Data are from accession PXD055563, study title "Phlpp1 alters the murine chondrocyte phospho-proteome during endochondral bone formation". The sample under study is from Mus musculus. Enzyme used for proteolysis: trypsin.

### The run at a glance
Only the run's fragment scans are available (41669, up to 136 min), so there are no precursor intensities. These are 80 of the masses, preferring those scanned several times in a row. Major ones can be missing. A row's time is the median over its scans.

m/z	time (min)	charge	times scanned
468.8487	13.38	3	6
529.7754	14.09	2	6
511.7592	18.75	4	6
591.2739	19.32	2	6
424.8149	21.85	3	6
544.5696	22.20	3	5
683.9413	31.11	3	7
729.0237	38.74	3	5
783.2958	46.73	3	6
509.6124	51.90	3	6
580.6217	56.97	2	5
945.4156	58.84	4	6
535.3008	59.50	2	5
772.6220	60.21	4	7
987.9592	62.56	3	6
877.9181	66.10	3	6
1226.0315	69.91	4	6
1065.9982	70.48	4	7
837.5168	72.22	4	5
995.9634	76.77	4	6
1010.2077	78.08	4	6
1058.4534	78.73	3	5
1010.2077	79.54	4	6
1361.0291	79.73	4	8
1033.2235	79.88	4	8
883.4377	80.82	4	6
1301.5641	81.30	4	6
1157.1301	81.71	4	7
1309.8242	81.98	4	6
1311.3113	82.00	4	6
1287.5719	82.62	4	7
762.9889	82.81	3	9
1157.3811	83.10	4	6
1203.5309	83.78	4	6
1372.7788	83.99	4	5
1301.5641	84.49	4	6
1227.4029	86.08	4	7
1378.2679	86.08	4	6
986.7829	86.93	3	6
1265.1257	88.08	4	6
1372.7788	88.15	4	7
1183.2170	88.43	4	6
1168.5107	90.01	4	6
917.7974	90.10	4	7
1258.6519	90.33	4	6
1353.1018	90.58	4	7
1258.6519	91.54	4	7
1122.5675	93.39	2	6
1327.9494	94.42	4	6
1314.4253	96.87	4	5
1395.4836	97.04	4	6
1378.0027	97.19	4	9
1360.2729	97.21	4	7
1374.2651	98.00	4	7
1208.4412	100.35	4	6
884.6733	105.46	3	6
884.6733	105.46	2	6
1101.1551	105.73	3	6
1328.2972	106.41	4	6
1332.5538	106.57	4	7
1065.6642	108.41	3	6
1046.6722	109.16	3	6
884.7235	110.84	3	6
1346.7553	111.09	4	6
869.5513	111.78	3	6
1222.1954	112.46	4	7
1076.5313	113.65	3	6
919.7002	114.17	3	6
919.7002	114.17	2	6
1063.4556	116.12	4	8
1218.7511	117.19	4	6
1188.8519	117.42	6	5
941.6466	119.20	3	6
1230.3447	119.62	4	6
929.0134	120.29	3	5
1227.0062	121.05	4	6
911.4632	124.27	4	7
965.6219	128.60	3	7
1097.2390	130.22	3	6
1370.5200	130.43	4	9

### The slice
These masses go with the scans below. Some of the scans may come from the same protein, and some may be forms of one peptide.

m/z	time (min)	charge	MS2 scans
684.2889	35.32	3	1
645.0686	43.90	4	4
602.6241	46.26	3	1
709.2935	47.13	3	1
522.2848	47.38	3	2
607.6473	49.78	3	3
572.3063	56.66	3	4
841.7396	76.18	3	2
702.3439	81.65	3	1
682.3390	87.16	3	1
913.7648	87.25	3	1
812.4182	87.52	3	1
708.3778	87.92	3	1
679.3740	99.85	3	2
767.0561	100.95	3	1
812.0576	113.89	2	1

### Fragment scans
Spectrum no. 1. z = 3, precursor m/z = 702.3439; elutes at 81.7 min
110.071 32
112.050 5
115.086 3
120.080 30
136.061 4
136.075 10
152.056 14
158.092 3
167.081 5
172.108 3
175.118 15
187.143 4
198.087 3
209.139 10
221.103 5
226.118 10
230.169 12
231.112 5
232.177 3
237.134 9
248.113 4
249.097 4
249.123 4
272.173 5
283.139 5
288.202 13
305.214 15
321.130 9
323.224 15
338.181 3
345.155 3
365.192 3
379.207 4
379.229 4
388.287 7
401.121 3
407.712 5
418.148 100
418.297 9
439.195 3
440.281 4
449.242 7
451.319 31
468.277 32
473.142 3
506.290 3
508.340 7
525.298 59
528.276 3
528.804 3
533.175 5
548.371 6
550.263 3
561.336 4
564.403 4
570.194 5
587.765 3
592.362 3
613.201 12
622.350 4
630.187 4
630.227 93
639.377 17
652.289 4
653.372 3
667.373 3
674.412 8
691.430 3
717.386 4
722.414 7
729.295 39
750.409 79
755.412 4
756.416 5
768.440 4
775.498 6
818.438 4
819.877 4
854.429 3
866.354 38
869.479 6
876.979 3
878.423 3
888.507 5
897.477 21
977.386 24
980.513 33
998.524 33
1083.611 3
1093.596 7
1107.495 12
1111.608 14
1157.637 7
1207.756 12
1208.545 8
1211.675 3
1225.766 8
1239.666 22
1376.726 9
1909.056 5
Matched peaks:
ion	m/z
y1	175.118
y2	418.148
y3	533.175
y4	630.227
y5	729.295
y6	866.354
y8	1107.495
y9	1208.545
b1	468.277
b2	525.298
b3	622.350
b4	750.409
b5	897.477
b6	998.524
b7	1111.608
b8	1239.666
b9	1376.726
y1-17	158.092
y2-17	401.121
y4-17	613.201
y7-17	977.386
b6-18	980.513
b7-18	1093.596
a1	440.281
a4	722.414
a5	869.479
a7	1083.611
a8	1211.675
internal HV-28	209.139
internal PQ	226.118
internal FT-18	231.112
internal HV	237.134
internal FT	249.123
internal GPQ	283.139
internal QHV	365.192
internal LQH	379.207
immonium H	110.071
immonium F	120.080
immonium Y	136.075
cleaved tag	305.214
Top candidate: [TMTpro]-YGPQFTLQHVPDY[Phospho]R
Probability correct: 0.99
From: Protocadherin gamma-C5 (Pcdhgc5, Q91XW9)

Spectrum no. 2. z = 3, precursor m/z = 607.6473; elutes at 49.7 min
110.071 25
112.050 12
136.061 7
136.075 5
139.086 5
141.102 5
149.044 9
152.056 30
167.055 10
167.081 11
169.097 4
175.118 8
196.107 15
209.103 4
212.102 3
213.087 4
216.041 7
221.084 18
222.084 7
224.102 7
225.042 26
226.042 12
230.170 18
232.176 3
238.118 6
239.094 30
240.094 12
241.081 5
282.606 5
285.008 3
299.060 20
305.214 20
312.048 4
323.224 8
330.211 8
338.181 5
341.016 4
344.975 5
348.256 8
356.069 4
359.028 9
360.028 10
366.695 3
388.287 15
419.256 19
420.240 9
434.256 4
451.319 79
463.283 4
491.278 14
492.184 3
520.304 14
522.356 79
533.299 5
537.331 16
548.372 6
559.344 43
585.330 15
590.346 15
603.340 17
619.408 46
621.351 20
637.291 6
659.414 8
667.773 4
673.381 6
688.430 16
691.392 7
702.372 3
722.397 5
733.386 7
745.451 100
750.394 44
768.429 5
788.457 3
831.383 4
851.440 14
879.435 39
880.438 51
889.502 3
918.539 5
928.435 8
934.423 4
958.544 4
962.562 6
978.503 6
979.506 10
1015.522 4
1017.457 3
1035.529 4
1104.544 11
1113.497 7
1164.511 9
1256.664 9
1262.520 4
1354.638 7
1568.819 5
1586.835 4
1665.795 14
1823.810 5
Matched peaks:
ion	m/z
y1	451.319
y2	522.356
y3	619.408
b1	419.256
b2	520.304
b3	621.351
b4	750.394
b5	879.435
b6	978.503
b7	1035.529
y4-98	688.430
y5-98	745.451
b3-18	603.340
b8-98	1104.544
a4	722.397
a5	851.440
cleaved tag	305.214
Top candidate: [TMTpro]-NTTEEVGS[Phospho]PAK[TMTpro]
Probability correct: 0.99
From: Terminal uridylyltransferase 7 (Tut7, Q5BLK4)

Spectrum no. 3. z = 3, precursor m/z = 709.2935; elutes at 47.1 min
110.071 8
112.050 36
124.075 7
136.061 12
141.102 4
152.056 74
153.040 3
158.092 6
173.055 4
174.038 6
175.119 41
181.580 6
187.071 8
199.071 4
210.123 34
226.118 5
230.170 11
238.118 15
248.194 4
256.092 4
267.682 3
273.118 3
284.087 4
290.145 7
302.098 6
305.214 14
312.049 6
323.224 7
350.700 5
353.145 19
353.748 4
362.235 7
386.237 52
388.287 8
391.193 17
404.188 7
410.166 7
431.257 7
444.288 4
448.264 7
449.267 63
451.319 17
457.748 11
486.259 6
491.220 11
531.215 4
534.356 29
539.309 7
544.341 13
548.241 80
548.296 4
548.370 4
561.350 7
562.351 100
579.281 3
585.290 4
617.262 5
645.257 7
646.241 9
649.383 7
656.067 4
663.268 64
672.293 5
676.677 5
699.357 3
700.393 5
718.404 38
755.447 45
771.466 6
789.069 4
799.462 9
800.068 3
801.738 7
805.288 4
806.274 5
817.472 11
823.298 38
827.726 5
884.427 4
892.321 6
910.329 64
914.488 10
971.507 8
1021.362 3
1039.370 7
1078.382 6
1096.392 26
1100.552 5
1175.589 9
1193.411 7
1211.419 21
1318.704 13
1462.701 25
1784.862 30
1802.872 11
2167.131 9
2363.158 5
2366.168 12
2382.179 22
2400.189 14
Matched peaks:
ion	m/z
y1	175.119
y2	290.145
y3	404.188
y4	491.220
y5	548.241
y6	663.268
y7	823.298
b1	362.235
b2	449.267
b3	562.351
b4	649.383
y1-17	158.092
y2-17	273.118
y5-17	531.215
y6-18	645.257
y6-17	646.241
y7-18	805.288
y7-17	806.274
y8-98	892.321
y9-98	1021.362
y10-98	1078.382
y11-98	1193.411
b2-18	431.257
b3-18	544.341
b5-18	718.404
b6-18	817.472
a3	534.356
internal DG	173.055
internal GE	187.071
internal DGE-18	284.087
internal DGE	302.098
cleaved tag	305.214
Top candidate: [TMTpro]-GSISSVDGES[Phospho]C[Carbamidomethyl]N[Deamidated]GSNDR
Probability correct: 0.90
From: TBC1 domain family member 23 (Tbc1d23, Q8K0F1)

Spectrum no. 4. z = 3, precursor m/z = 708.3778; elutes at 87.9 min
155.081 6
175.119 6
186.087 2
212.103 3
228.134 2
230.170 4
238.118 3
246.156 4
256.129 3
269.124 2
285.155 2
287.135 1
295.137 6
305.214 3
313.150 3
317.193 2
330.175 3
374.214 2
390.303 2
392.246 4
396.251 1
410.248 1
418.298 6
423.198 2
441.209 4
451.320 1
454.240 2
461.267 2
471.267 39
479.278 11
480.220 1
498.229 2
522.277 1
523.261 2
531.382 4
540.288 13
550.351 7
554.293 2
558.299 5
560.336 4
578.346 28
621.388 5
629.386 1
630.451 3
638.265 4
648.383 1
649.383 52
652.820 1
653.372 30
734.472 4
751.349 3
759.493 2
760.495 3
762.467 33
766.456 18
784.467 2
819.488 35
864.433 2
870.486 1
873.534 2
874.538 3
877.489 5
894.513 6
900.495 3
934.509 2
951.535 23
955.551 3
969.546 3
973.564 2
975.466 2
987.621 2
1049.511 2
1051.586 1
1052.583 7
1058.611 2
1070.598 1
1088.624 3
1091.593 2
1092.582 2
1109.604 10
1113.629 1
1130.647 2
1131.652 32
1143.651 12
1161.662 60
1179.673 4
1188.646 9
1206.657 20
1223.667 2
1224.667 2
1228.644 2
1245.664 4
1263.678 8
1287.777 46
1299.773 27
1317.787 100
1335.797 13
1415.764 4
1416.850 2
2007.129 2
Matched peaks:
ion	m/z
y1	175.119
y2	246.156
y3	317.193
y4	374.214
y5	471.267
y6	638.265
y7	751.349
y8	864.433
y10	1049.511
y13^2	652.820
b1	392.246
b2	479.278
b3	578.346
b4	649.383
b5	762.467
b6	819.488
b8	973.564
y5-17	454.240
y6-98	540.288
y7-98	653.372
y8-98	766.456
y9-98	894.513
y9-17	975.466
y10-98	951.535
y11-98	1052.583
y12-98	1109.604
y13-98	1206.657
y14-98	1263.678
b2-18	461.267
b3-18	560.336
b8-18	955.551
b10-18	1113.629
a3	550.351
a4	621.388
a5	734.472
internal GP	155.081
internal GQ	186.087
internal GPG	212.103
internal PGT-18	238.118
internal PGT	256.129
internal TGQ-18	269.124
internal TGQ	287.135
internal GPGT	313.150
internal PGTGQ	441.209
internal PGTGQL	554.293
cleaved tag	305.214
Top candidate: [TMTpro]-SSVALGPGTGQLLS[Phospho]PGAAR
Probability correct: 0.99
From: Transmembrane protein 200A (Tmem200a, Q8C817)

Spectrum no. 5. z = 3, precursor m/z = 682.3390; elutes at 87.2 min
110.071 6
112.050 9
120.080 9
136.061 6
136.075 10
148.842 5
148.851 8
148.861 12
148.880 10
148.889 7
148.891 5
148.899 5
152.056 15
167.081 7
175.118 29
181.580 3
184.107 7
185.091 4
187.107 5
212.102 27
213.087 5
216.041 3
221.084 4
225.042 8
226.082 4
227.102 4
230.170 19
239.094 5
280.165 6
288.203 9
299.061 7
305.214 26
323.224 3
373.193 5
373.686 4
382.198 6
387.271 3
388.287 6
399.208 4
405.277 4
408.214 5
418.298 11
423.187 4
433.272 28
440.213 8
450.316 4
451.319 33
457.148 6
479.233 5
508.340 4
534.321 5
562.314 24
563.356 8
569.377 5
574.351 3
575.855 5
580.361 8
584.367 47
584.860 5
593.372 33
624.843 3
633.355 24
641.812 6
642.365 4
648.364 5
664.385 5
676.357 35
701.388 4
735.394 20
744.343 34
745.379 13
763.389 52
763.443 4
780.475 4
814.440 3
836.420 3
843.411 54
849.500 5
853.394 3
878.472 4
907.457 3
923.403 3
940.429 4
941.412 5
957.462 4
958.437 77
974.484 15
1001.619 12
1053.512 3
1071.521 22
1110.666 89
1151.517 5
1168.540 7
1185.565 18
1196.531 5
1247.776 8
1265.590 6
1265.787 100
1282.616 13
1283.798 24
Matched peaks:
ion	m/z
y1	175.118
y2	288.203
y3	387.271
y5	744.343
y6	843.411
y7	958.437
y8	1071.521
y9	1185.565
y10	1282.616
y10^2	641.812
b1	433.272
b2	562.314
b3	676.357
b4	763.389
b6	974.484
y7-18	940.429
y7-17	941.412
y8-18	1053.512
y9-17	1168.540
y10-17	1265.590
b4-18	745.379
b6-17	957.462
a1	405.277
a2	534.321
a3	648.364
a4	735.394
internal PNLD	440.213
internal VY[Phospho]N	457.148
immonium Y	136.075
immonium Y(ph)	216.041
cleaved tag	305.214
Top candidate: [TMTpro]-QENSPNLDVY[Phospho]NVIR
Probability correct: 0.99
From: Layilin (Layn, Q8C351)

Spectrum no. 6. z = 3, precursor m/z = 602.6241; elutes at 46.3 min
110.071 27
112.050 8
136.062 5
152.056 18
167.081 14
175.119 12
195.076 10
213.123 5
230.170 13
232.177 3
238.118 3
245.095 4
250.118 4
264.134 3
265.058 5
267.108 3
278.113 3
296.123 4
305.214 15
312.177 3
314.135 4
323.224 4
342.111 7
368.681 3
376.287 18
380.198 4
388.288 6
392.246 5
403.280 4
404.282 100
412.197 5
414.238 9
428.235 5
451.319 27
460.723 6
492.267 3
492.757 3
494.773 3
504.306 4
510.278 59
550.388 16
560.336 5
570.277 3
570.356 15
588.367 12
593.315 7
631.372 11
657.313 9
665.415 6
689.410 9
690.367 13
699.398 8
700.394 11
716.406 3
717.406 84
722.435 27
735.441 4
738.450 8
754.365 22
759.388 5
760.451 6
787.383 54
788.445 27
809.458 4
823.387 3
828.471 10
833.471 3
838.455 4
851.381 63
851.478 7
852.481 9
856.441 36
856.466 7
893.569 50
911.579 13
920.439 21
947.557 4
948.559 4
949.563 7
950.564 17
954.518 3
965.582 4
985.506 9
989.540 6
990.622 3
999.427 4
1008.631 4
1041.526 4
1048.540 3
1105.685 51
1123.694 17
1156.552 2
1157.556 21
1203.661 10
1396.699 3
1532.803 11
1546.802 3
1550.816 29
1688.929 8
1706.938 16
Matched peaks:
ion	m/z
y1	175.119
y2	312.177
y4	510.278
y5	657.313
y6	754.365
b1	404.282
b3	588.367
b4	717.406
b5	788.445
y4-18	492.267
y5-64	593.315
y6-64	690.367
y6-18^2	368.681
y7-98	823.387
y7-98^2	412.197
y8-98	920.439
y8-98^2	460.723
b3-18	570.356
b4-18	699.398
b7-98	954.518
b11-98	1396.699
a1	376.287
a4	689.410
a5	760.451
internal PSE-18	296.123
internal PSE	314.135
immonium H	110.071
cleaved tag	305.214
Top candidate: [TMTpro]-VPSEAPS[Phospho]PM[Oxidation]PTHR
Probability correct: 0.99
From: Sodium-dependent neutral amino acid transporter SLC6A17 (Slc6a17, Q8BJI1)

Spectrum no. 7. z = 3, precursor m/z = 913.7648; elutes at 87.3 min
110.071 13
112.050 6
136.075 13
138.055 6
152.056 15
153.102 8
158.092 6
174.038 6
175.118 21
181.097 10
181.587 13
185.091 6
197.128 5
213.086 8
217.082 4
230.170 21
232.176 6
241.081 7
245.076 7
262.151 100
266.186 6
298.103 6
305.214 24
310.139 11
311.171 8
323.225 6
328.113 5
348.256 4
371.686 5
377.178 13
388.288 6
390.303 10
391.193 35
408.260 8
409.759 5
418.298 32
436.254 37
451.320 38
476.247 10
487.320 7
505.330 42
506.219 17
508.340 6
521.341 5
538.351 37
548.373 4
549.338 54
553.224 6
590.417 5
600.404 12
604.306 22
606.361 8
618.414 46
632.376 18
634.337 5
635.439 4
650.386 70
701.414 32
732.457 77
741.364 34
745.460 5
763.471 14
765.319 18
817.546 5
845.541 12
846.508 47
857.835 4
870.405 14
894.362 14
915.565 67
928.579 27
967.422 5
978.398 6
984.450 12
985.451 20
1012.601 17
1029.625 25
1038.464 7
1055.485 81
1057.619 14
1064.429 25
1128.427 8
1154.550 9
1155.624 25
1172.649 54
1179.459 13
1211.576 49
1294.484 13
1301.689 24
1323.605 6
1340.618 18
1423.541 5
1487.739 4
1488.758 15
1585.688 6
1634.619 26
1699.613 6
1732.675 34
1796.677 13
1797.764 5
Matched peaks:
ion	m/z
y1	175.118
y2	262.151
y3	377.178
y4	476.247
y5	604.306
y6	741.364
y7	870.405
y8	984.450
y9	1055.485
y10	1154.550
y11	1211.576
y12	1340.618
b1	418.298
b2	505.330
b3	618.414
b4	732.457
b5	845.541
y1-17	158.092
y8-17	967.422
y9-17	1038.464
b2-18	487.320
b3-18	600.404
b6-98	928.579
b7-98	1057.619
b8-98	1172.649
b9-98	1301.689
a1	390.303
a3	590.417
a5	817.546
internal ED-28	217.082
internal ED	245.076
immonium H	110.071
cleaved tag	305.214
Top candidate: [TMTpro]-LSINLT[Phospho]EDEEGVANEHQVDSR
Probability correct: 0.99
From: Terminal uridylyltransferase 7 (Tut7, Q5BLK4)

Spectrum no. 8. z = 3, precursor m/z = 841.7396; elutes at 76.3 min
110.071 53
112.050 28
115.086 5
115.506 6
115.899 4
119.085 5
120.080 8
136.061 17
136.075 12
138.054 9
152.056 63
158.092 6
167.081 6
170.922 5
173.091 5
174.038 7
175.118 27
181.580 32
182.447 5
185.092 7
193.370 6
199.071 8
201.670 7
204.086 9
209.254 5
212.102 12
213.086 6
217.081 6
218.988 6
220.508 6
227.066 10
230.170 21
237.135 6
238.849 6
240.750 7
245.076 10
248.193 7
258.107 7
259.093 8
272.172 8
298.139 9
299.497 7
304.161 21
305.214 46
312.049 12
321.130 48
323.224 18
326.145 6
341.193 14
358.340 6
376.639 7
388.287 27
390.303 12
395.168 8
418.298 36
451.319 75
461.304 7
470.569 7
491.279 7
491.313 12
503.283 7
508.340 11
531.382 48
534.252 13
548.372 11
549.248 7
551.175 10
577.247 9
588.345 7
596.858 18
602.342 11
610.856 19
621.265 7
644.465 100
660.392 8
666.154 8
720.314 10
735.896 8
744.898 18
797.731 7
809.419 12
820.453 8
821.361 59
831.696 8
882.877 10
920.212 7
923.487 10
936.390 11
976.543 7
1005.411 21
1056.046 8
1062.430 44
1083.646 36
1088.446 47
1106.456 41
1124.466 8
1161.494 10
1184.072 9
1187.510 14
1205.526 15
Matched peaks:
ion	m/z
y1	175.118
y2	304.161
y4	534.252
y6	720.314
y7	821.361
y8	936.390
b1	418.298
b2	531.382
b3	644.465
b7	1083.646
b8^2	610.856
b9^2	660.392
y1-17	158.092
y9-98	1005.411
y10-98	1106.456
y11-98	1205.526
b8-17^2	602.342
a1	390.303
internal PNN	326.145
internal PNNNH	577.247
immonium H	110.071
cleaved tag	305.214
Top candidate: [TMTpro]-ILLPNNNHVTS[Phospho]DTGETEER
Probability correct: 0.95
From: Protein PML (Pml, Q60953)

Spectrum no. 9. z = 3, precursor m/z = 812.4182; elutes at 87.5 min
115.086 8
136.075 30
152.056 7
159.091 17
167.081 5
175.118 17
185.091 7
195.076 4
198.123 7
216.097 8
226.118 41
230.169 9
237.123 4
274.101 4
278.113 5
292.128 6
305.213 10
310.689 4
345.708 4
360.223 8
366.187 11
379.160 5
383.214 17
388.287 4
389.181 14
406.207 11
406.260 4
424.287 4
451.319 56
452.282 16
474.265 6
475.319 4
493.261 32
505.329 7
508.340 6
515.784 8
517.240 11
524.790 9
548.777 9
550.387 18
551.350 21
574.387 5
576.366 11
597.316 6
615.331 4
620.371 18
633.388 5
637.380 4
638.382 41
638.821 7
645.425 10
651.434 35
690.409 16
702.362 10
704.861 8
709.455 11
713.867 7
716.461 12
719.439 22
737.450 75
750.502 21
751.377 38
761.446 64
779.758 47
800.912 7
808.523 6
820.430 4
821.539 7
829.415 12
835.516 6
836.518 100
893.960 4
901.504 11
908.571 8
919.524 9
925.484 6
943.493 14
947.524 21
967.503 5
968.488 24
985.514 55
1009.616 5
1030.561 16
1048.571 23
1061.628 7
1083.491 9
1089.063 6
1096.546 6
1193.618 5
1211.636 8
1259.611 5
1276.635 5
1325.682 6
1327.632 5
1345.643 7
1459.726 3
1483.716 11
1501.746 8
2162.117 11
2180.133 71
Matched peaks:
ion	m/z
y1	175.118
y10	1083.491
b1	452.282
b2	551.350
b3	638.382
b4	737.450
b5	836.518
b7	1061.628
y6-98	615.331
y7-98	702.362
y10-98	985.514
y10-98^2	493.261
y12-98	1276.635
y12-98^2	638.821
y14-98	1501.746
y14-98^2	751.377
y15-98^2	800.912
y17-98^2	893.960
y18-98^2	943.493
b3-18	620.371
b4-18	719.439
a1	424.287
a4	709.455
a5	808.523
precursor-98^3	779.758
internal PS-18	167.081
internal PS	185.091
internal PQ-28	198.123
internal SAG	216.097
internal PQ	226.118
internal QY	292.128
internal PQY	389.181
internal PQYQ	517.240
immonium Y	136.075
cleaved tag	305.213
Top candidate: [TMTpro]-FVSVVPQYQPSVSSAGS[Phospho]RR
Probability correct: 0.65
Close rivals: [TMTpro]-FVSVVPQYQPSVSS[Phospho]AGSRR (0.20); [TMTpro]-FVSVVPQYQPSVS[Phospho]SAGSRR (0.10)
Too few site-determining ions to place the modification firmly.
From: Raftlin (Rftn1, Q6A0D4)
Another precursor seems to contribute: [TMTpro]-TVAGGAWTYNTTSAVTVK[TMTpro] [z=3] - y1 451.319, b2 505.329, y2 550.387, b3 576.366, b4 633.388, y3 651.434, b5 690.409, y4 750.502, b6 761.446, y5 821.539, y6 908.571, b7 947.524, y7 1009.616, b8 1048.571, b9 1211.636, b10 1325.682

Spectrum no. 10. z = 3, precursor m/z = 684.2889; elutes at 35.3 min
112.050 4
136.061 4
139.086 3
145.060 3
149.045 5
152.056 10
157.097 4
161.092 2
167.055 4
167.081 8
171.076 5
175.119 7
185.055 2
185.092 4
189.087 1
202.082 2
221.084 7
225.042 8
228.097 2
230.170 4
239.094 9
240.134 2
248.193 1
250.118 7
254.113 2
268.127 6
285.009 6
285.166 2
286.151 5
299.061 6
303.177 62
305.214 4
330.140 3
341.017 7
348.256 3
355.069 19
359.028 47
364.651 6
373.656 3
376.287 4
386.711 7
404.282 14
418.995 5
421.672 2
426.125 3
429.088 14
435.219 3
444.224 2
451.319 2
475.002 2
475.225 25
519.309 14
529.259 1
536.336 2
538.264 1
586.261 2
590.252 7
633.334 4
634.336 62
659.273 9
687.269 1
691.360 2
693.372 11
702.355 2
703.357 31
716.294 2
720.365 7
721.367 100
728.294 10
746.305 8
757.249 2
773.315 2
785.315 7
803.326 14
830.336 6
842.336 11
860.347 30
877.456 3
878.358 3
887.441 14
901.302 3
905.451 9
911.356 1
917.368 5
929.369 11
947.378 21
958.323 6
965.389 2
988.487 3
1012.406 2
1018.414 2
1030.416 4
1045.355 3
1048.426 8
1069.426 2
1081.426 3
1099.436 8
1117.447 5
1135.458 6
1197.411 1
Matched peaks:
ion	m/z
y1	175.119
y2	303.177
y4	475.225
y5	590.252
y6	757.249
y8	901.302
y9	958.323
y10	1045.355
b1	404.282
b2	519.309
b3	634.336
b4	721.367
b6	905.451
y2-18	285.166
y2-17	286.151
y6-98	659.273
y6-98^2	330.140
y7-98	746.305
y7-98^2	373.656
y8-98	803.326
y9-98	860.347
y10-98	947.378
y11-98	1048.426
y12-98	1135.458
b4-18	703.357
b6-18	887.441
b7-18	988.487
a1	376.287
a4	693.372
a6	877.456
internal SG	145.060
internal SP-28	157.097
internal ST-28	161.092
internal SP-18	167.081
internal ST-18	171.076
internal SP	185.092
internal ST	189.087
internal SGG	202.082
cleaved tag	305.214
Top candidate: [TMTpro]-VDDSPSTSGGSS[Phospho]DGDQR
Probability correct: 0.98
From: Ubiquitin-conjugating enzyme E2 E2 (Ube2e2, Q91W82)

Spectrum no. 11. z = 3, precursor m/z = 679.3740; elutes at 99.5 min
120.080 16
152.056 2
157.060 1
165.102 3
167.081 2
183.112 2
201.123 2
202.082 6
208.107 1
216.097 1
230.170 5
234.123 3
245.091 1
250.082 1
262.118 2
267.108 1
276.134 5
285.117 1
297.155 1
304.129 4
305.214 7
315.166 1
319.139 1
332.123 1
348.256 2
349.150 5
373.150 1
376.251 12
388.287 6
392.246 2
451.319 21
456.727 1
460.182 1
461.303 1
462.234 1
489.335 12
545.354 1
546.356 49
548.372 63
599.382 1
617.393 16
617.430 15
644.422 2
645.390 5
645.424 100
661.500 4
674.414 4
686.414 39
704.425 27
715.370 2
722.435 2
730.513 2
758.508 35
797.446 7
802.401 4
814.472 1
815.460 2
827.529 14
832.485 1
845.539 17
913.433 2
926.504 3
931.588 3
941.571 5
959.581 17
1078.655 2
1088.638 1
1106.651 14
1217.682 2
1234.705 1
Matched peaks:
ion	m/z
y1	451.319
y2	548.372
y3	715.370
y4	802.401
b1	376.251
b2	489.335
b3	546.356
b4	645.424
b5	758.508
b6	845.539
b7	959.581
b8	1106.651
b9	1234.705
y3-98	617.393
y4-98	704.425
y5-98	832.485
y5-17	913.433
y5-18^2	456.727
b6-18	827.529
b7-18	941.571
b8-18	1088.638
b9-17	1217.682
a1	348.256
a4	617.430
a5	730.513
a7	931.588
a8	1078.655
internal IS-18	183.112
internal IS	201.123
internal SN	202.082
internal QS	216.097
internal NF-28	234.123
internal NF	262.118
internal FQ	276.134
internal ISN-18	297.155
internal ISN	315.166
internal SNF	349.150
internal ISNF	462.234
immonium F	120.080
cleaved tag	305.214
Top candidate: [TMTpro]-ALGVISNFQSS[Phospho]PK[TMTpro]
Probability correct: 0.99
From: Transmembrane and coiled-coil domains protein 1 (Tmcc1, Q69ZZ6)

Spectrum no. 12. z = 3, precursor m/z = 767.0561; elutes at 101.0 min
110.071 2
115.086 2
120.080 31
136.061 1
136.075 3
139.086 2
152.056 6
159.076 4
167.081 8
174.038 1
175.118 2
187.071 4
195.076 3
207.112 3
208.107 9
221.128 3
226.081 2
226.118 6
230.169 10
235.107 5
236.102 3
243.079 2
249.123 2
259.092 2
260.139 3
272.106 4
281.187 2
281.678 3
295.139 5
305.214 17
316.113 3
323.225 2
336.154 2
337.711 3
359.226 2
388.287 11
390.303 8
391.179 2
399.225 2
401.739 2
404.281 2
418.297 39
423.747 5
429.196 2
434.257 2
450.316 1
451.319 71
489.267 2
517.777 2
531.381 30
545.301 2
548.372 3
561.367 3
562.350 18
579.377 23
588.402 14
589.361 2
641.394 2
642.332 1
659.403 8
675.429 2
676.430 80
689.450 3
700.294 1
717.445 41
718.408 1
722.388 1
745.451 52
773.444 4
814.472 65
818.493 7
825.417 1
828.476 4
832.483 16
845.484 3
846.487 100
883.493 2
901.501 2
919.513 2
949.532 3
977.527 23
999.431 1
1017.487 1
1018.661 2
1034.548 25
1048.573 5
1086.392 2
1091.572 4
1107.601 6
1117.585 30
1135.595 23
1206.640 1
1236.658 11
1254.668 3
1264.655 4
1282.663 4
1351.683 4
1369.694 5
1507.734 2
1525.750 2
Matched peaks:
ion	m/z
y1	451.319
y2	579.377
y3	676.430
y6	1017.487
b1	418.297
b2	531.381
b3	588.402
b4	717.445
b5	846.487
b6	977.527
b7	1034.548
b8	1135.595
b9	1282.663
b10	1369.694
y2-18	561.367
y2-17	562.350
y2-17^2	281.678
y3-17	659.403
y4-98	745.451
y4-18	825.417
y5-98	832.483
y6-98	919.513
b5-18	828.476
b8-18	1117.585
b9-18	1264.655
b10-18	1351.683
b12-98	1525.750
a1	390.303
a4	689.450
a5	818.493
a6	949.532
a8	1107.601
a9	1254.668
internal GT	159.076
internal GE	187.071
internal FS-28	207.112
internal TF-28	221.128
internal PQ	226.118
internal FS	235.107
internal TF	249.123
internal EE	259.092
internal GEE	316.113
internal TFS	336.154
internal LGEE	429.196
immonium F	120.080
cleaved tag	305.214
Top candidate: [TMTpro]-ILGEEMGTFSSS[Phospho]PQK[TMTpro]
Probability correct: 0.98
From: Serine/threonine-protein kinase TAO2 (Taok2, Q6ZQ29)

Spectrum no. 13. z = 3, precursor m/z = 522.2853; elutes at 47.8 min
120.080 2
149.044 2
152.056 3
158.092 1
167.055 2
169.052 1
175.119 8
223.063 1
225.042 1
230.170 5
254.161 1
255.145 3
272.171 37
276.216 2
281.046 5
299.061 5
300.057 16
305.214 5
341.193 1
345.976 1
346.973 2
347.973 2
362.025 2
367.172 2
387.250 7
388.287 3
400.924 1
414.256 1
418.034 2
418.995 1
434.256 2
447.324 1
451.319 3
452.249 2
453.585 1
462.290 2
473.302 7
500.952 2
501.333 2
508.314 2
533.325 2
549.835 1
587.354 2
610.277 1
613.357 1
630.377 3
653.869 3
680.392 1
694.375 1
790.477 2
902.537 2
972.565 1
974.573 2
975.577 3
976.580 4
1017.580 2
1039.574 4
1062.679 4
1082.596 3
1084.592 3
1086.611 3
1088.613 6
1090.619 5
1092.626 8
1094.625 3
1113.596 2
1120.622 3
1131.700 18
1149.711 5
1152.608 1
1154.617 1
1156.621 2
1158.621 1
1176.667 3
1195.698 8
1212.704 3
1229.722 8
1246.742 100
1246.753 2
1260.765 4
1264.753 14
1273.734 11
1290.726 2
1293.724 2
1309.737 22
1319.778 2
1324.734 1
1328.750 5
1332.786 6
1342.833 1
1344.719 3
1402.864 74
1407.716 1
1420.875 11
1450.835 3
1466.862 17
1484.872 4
Matched peaks:
ion	m/z
y1	175.119
y2	272.171
y6	1113.596
b1	452.249
b3	694.375
y1-17	158.092
y2-18	254.161
y2-17	255.145
y3-98	341.193
y4-98^2	387.250
y5-98	902.537
y6-98^2	508.314
b2-64	501.333
b3-64	630.377
b4-64	1062.679
b5-98	1195.698
precursor-64^3	500.952
cleaved tag	305.214
Top candidate: [TMTpro]-M[Oxidation]LEK[TMTpro]S[Phospho]PR
Probability correct: 0.90
From: Pyridoxal-dependent decarboxylase domain-containing protein 1 (Pdxdc1, Q99K01)

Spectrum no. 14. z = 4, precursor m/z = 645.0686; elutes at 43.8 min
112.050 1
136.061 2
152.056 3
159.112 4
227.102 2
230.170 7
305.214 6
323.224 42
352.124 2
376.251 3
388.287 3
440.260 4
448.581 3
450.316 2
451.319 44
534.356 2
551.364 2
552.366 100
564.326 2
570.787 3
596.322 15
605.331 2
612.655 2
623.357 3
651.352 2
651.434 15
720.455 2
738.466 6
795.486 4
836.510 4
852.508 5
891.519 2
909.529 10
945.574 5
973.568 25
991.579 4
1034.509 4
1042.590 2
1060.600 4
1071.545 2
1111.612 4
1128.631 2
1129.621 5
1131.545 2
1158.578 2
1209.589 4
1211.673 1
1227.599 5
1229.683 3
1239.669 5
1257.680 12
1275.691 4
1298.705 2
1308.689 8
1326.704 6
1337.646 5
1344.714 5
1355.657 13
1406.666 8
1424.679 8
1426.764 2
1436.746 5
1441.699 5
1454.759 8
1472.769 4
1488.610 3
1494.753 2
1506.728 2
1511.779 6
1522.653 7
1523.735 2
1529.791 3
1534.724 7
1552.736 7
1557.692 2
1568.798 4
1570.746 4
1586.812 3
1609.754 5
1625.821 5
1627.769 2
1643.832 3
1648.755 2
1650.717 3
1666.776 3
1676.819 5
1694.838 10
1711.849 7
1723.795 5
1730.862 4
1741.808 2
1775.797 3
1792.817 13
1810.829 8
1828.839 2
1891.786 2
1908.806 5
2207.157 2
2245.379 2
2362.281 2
Matched peaks: nothing assigned
Top candidate: not identified

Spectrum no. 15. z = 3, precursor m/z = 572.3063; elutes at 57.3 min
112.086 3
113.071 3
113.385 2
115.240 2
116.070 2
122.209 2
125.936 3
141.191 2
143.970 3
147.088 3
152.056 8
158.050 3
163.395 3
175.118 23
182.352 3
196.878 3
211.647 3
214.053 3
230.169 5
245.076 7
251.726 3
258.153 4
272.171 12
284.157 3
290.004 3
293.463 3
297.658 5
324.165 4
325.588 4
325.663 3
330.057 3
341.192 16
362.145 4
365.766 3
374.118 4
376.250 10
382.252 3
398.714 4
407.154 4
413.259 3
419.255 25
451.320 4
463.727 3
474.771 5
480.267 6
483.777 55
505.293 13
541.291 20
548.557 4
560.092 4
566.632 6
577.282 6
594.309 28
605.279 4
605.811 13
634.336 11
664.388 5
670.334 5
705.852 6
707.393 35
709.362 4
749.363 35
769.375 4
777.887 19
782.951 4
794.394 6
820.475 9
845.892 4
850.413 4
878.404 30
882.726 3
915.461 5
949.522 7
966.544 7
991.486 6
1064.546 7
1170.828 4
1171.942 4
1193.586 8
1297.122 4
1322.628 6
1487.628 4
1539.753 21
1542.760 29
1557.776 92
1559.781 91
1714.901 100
Matched peaks: nothing assigned
Top candidate: none found

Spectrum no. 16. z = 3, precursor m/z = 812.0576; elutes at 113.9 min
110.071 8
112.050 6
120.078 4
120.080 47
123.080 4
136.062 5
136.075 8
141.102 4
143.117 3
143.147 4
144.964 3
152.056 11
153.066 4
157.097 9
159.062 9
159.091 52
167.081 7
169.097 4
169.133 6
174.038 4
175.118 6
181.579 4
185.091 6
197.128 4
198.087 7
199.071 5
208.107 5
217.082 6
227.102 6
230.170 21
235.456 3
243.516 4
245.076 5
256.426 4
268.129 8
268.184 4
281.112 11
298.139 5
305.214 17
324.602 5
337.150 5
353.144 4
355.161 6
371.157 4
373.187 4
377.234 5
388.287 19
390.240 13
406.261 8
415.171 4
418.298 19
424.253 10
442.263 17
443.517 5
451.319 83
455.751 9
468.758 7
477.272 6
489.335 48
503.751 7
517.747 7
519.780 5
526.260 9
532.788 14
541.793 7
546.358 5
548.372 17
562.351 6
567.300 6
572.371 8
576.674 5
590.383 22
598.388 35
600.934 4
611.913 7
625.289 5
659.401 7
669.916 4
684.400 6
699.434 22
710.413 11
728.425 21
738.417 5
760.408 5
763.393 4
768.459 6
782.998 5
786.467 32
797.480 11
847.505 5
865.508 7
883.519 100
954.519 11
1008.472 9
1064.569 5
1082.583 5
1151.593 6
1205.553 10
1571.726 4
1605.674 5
Matched peaks:
ion	m/z
y1	451.319
y2	598.388
y3	699.434
y4	786.467
y5	883.519
y5^2	442.263
b1	418.298
b2	489.335
b3	590.383
y4-18	768.459
y5-18	865.508
b3-18	572.371
b4-98	659.401
internal PS-28	157.097
internal PS-18	167.081
internal PS	185.091
internal PE	227.102
internal PEQ-18	337.150
internal PEQ	355.161
immonium F	120.080
immonium W	159.091
cleaved tag	305.214
Top candidate: [TMTpro]-LATS[Phospho]S[Phospho]PEQSWPSTFK[TMTpro]
Probability correct: 0.70
Close rivals: [TMTpro]-LATSS[Phospho]PEQS[Phospho]WPSTFK[TMTpro] (0.25)
Too few site-determining ions to place the modification firmly.
From: Protein PML (Pml, Q60953)

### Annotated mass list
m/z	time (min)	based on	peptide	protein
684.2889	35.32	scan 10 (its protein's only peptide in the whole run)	[TMTpro]-VDDSPSTSGGSS[Phospho]DGDQR	Ube2e2 (rests on one peptide)
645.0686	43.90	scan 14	unlabelled	-
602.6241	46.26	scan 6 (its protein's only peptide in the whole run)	[TMTpro]-VPSEAPS[Phospho]PM[Oxidation]PTHR	Slc6a17 (rests on one peptide)
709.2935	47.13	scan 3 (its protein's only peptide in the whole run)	[TMTpro]-GSISSVDGES[Phospho]C[Carbamidomethyl]N[Deamidated]GSNDR	Tbc1d23 (rests on one peptide)
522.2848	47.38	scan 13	[TMTpro]-M[Oxidation]LEK[TMTpro]S[Phospho]PR	Pdxdc1
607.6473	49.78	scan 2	[TMTpro]-NTTEEVGS[Phospho]PAK[TMTpro]	Tut7
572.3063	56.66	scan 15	unlabelled	-
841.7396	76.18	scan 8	[TMTpro]-ILLPNNNHVTS[Phospho]DTGETEER	Pml
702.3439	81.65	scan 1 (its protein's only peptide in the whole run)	[TMTpro]-YGPQFTLQHVPDY[Phospho]R	Pcdhgc5 (rests on one peptide)
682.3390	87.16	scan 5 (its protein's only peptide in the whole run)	[TMTpro]-QENSPNLDVY[Phospho]NVIR	Layn (rests on one peptide)
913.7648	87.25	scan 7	[TMTpro]-LSINLT[Phospho]EDEEGVANEHQVDSR	Tut7
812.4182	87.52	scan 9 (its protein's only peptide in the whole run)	[TMTpro]-FVSVVPQYQPSVSSAGS[Phospho]RR (site uncertain)	Rftn1 (rests on one peptide)
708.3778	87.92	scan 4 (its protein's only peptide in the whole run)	[TMTpro]-SSVALGPGTGQLLS[Phospho]PGAAR	Tmem200a (rests on one peptide)
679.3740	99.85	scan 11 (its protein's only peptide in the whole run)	[TMTpro]-ALGVISNFQSS[Phospho]PK[TMTpro]	Tmcc1 (rests on one peptide)
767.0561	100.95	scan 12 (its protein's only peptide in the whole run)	[TMTpro]-ILGEEMGTFSSS[Phospho]PQK[TMTpro]	Taok2 (rests on one peptide)
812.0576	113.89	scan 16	[TMTpro]-LATS[Phospho]S[Phospho]PEQSWPSTFK[TMTpro] (site uncertain)	Pml

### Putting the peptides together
- Scans 2 and 7: 2 peptides of Terminal uridylyltransferase 7 (Tut7, Q5BLK4). These scans cover residues 698-708 and 860-880 of its 1491 residues.
- Scans 8 and 16: 2 peptides of Protein PML (Pml, Q60953). These scans cover residues 511-525 and 547-565 of its 885 residues.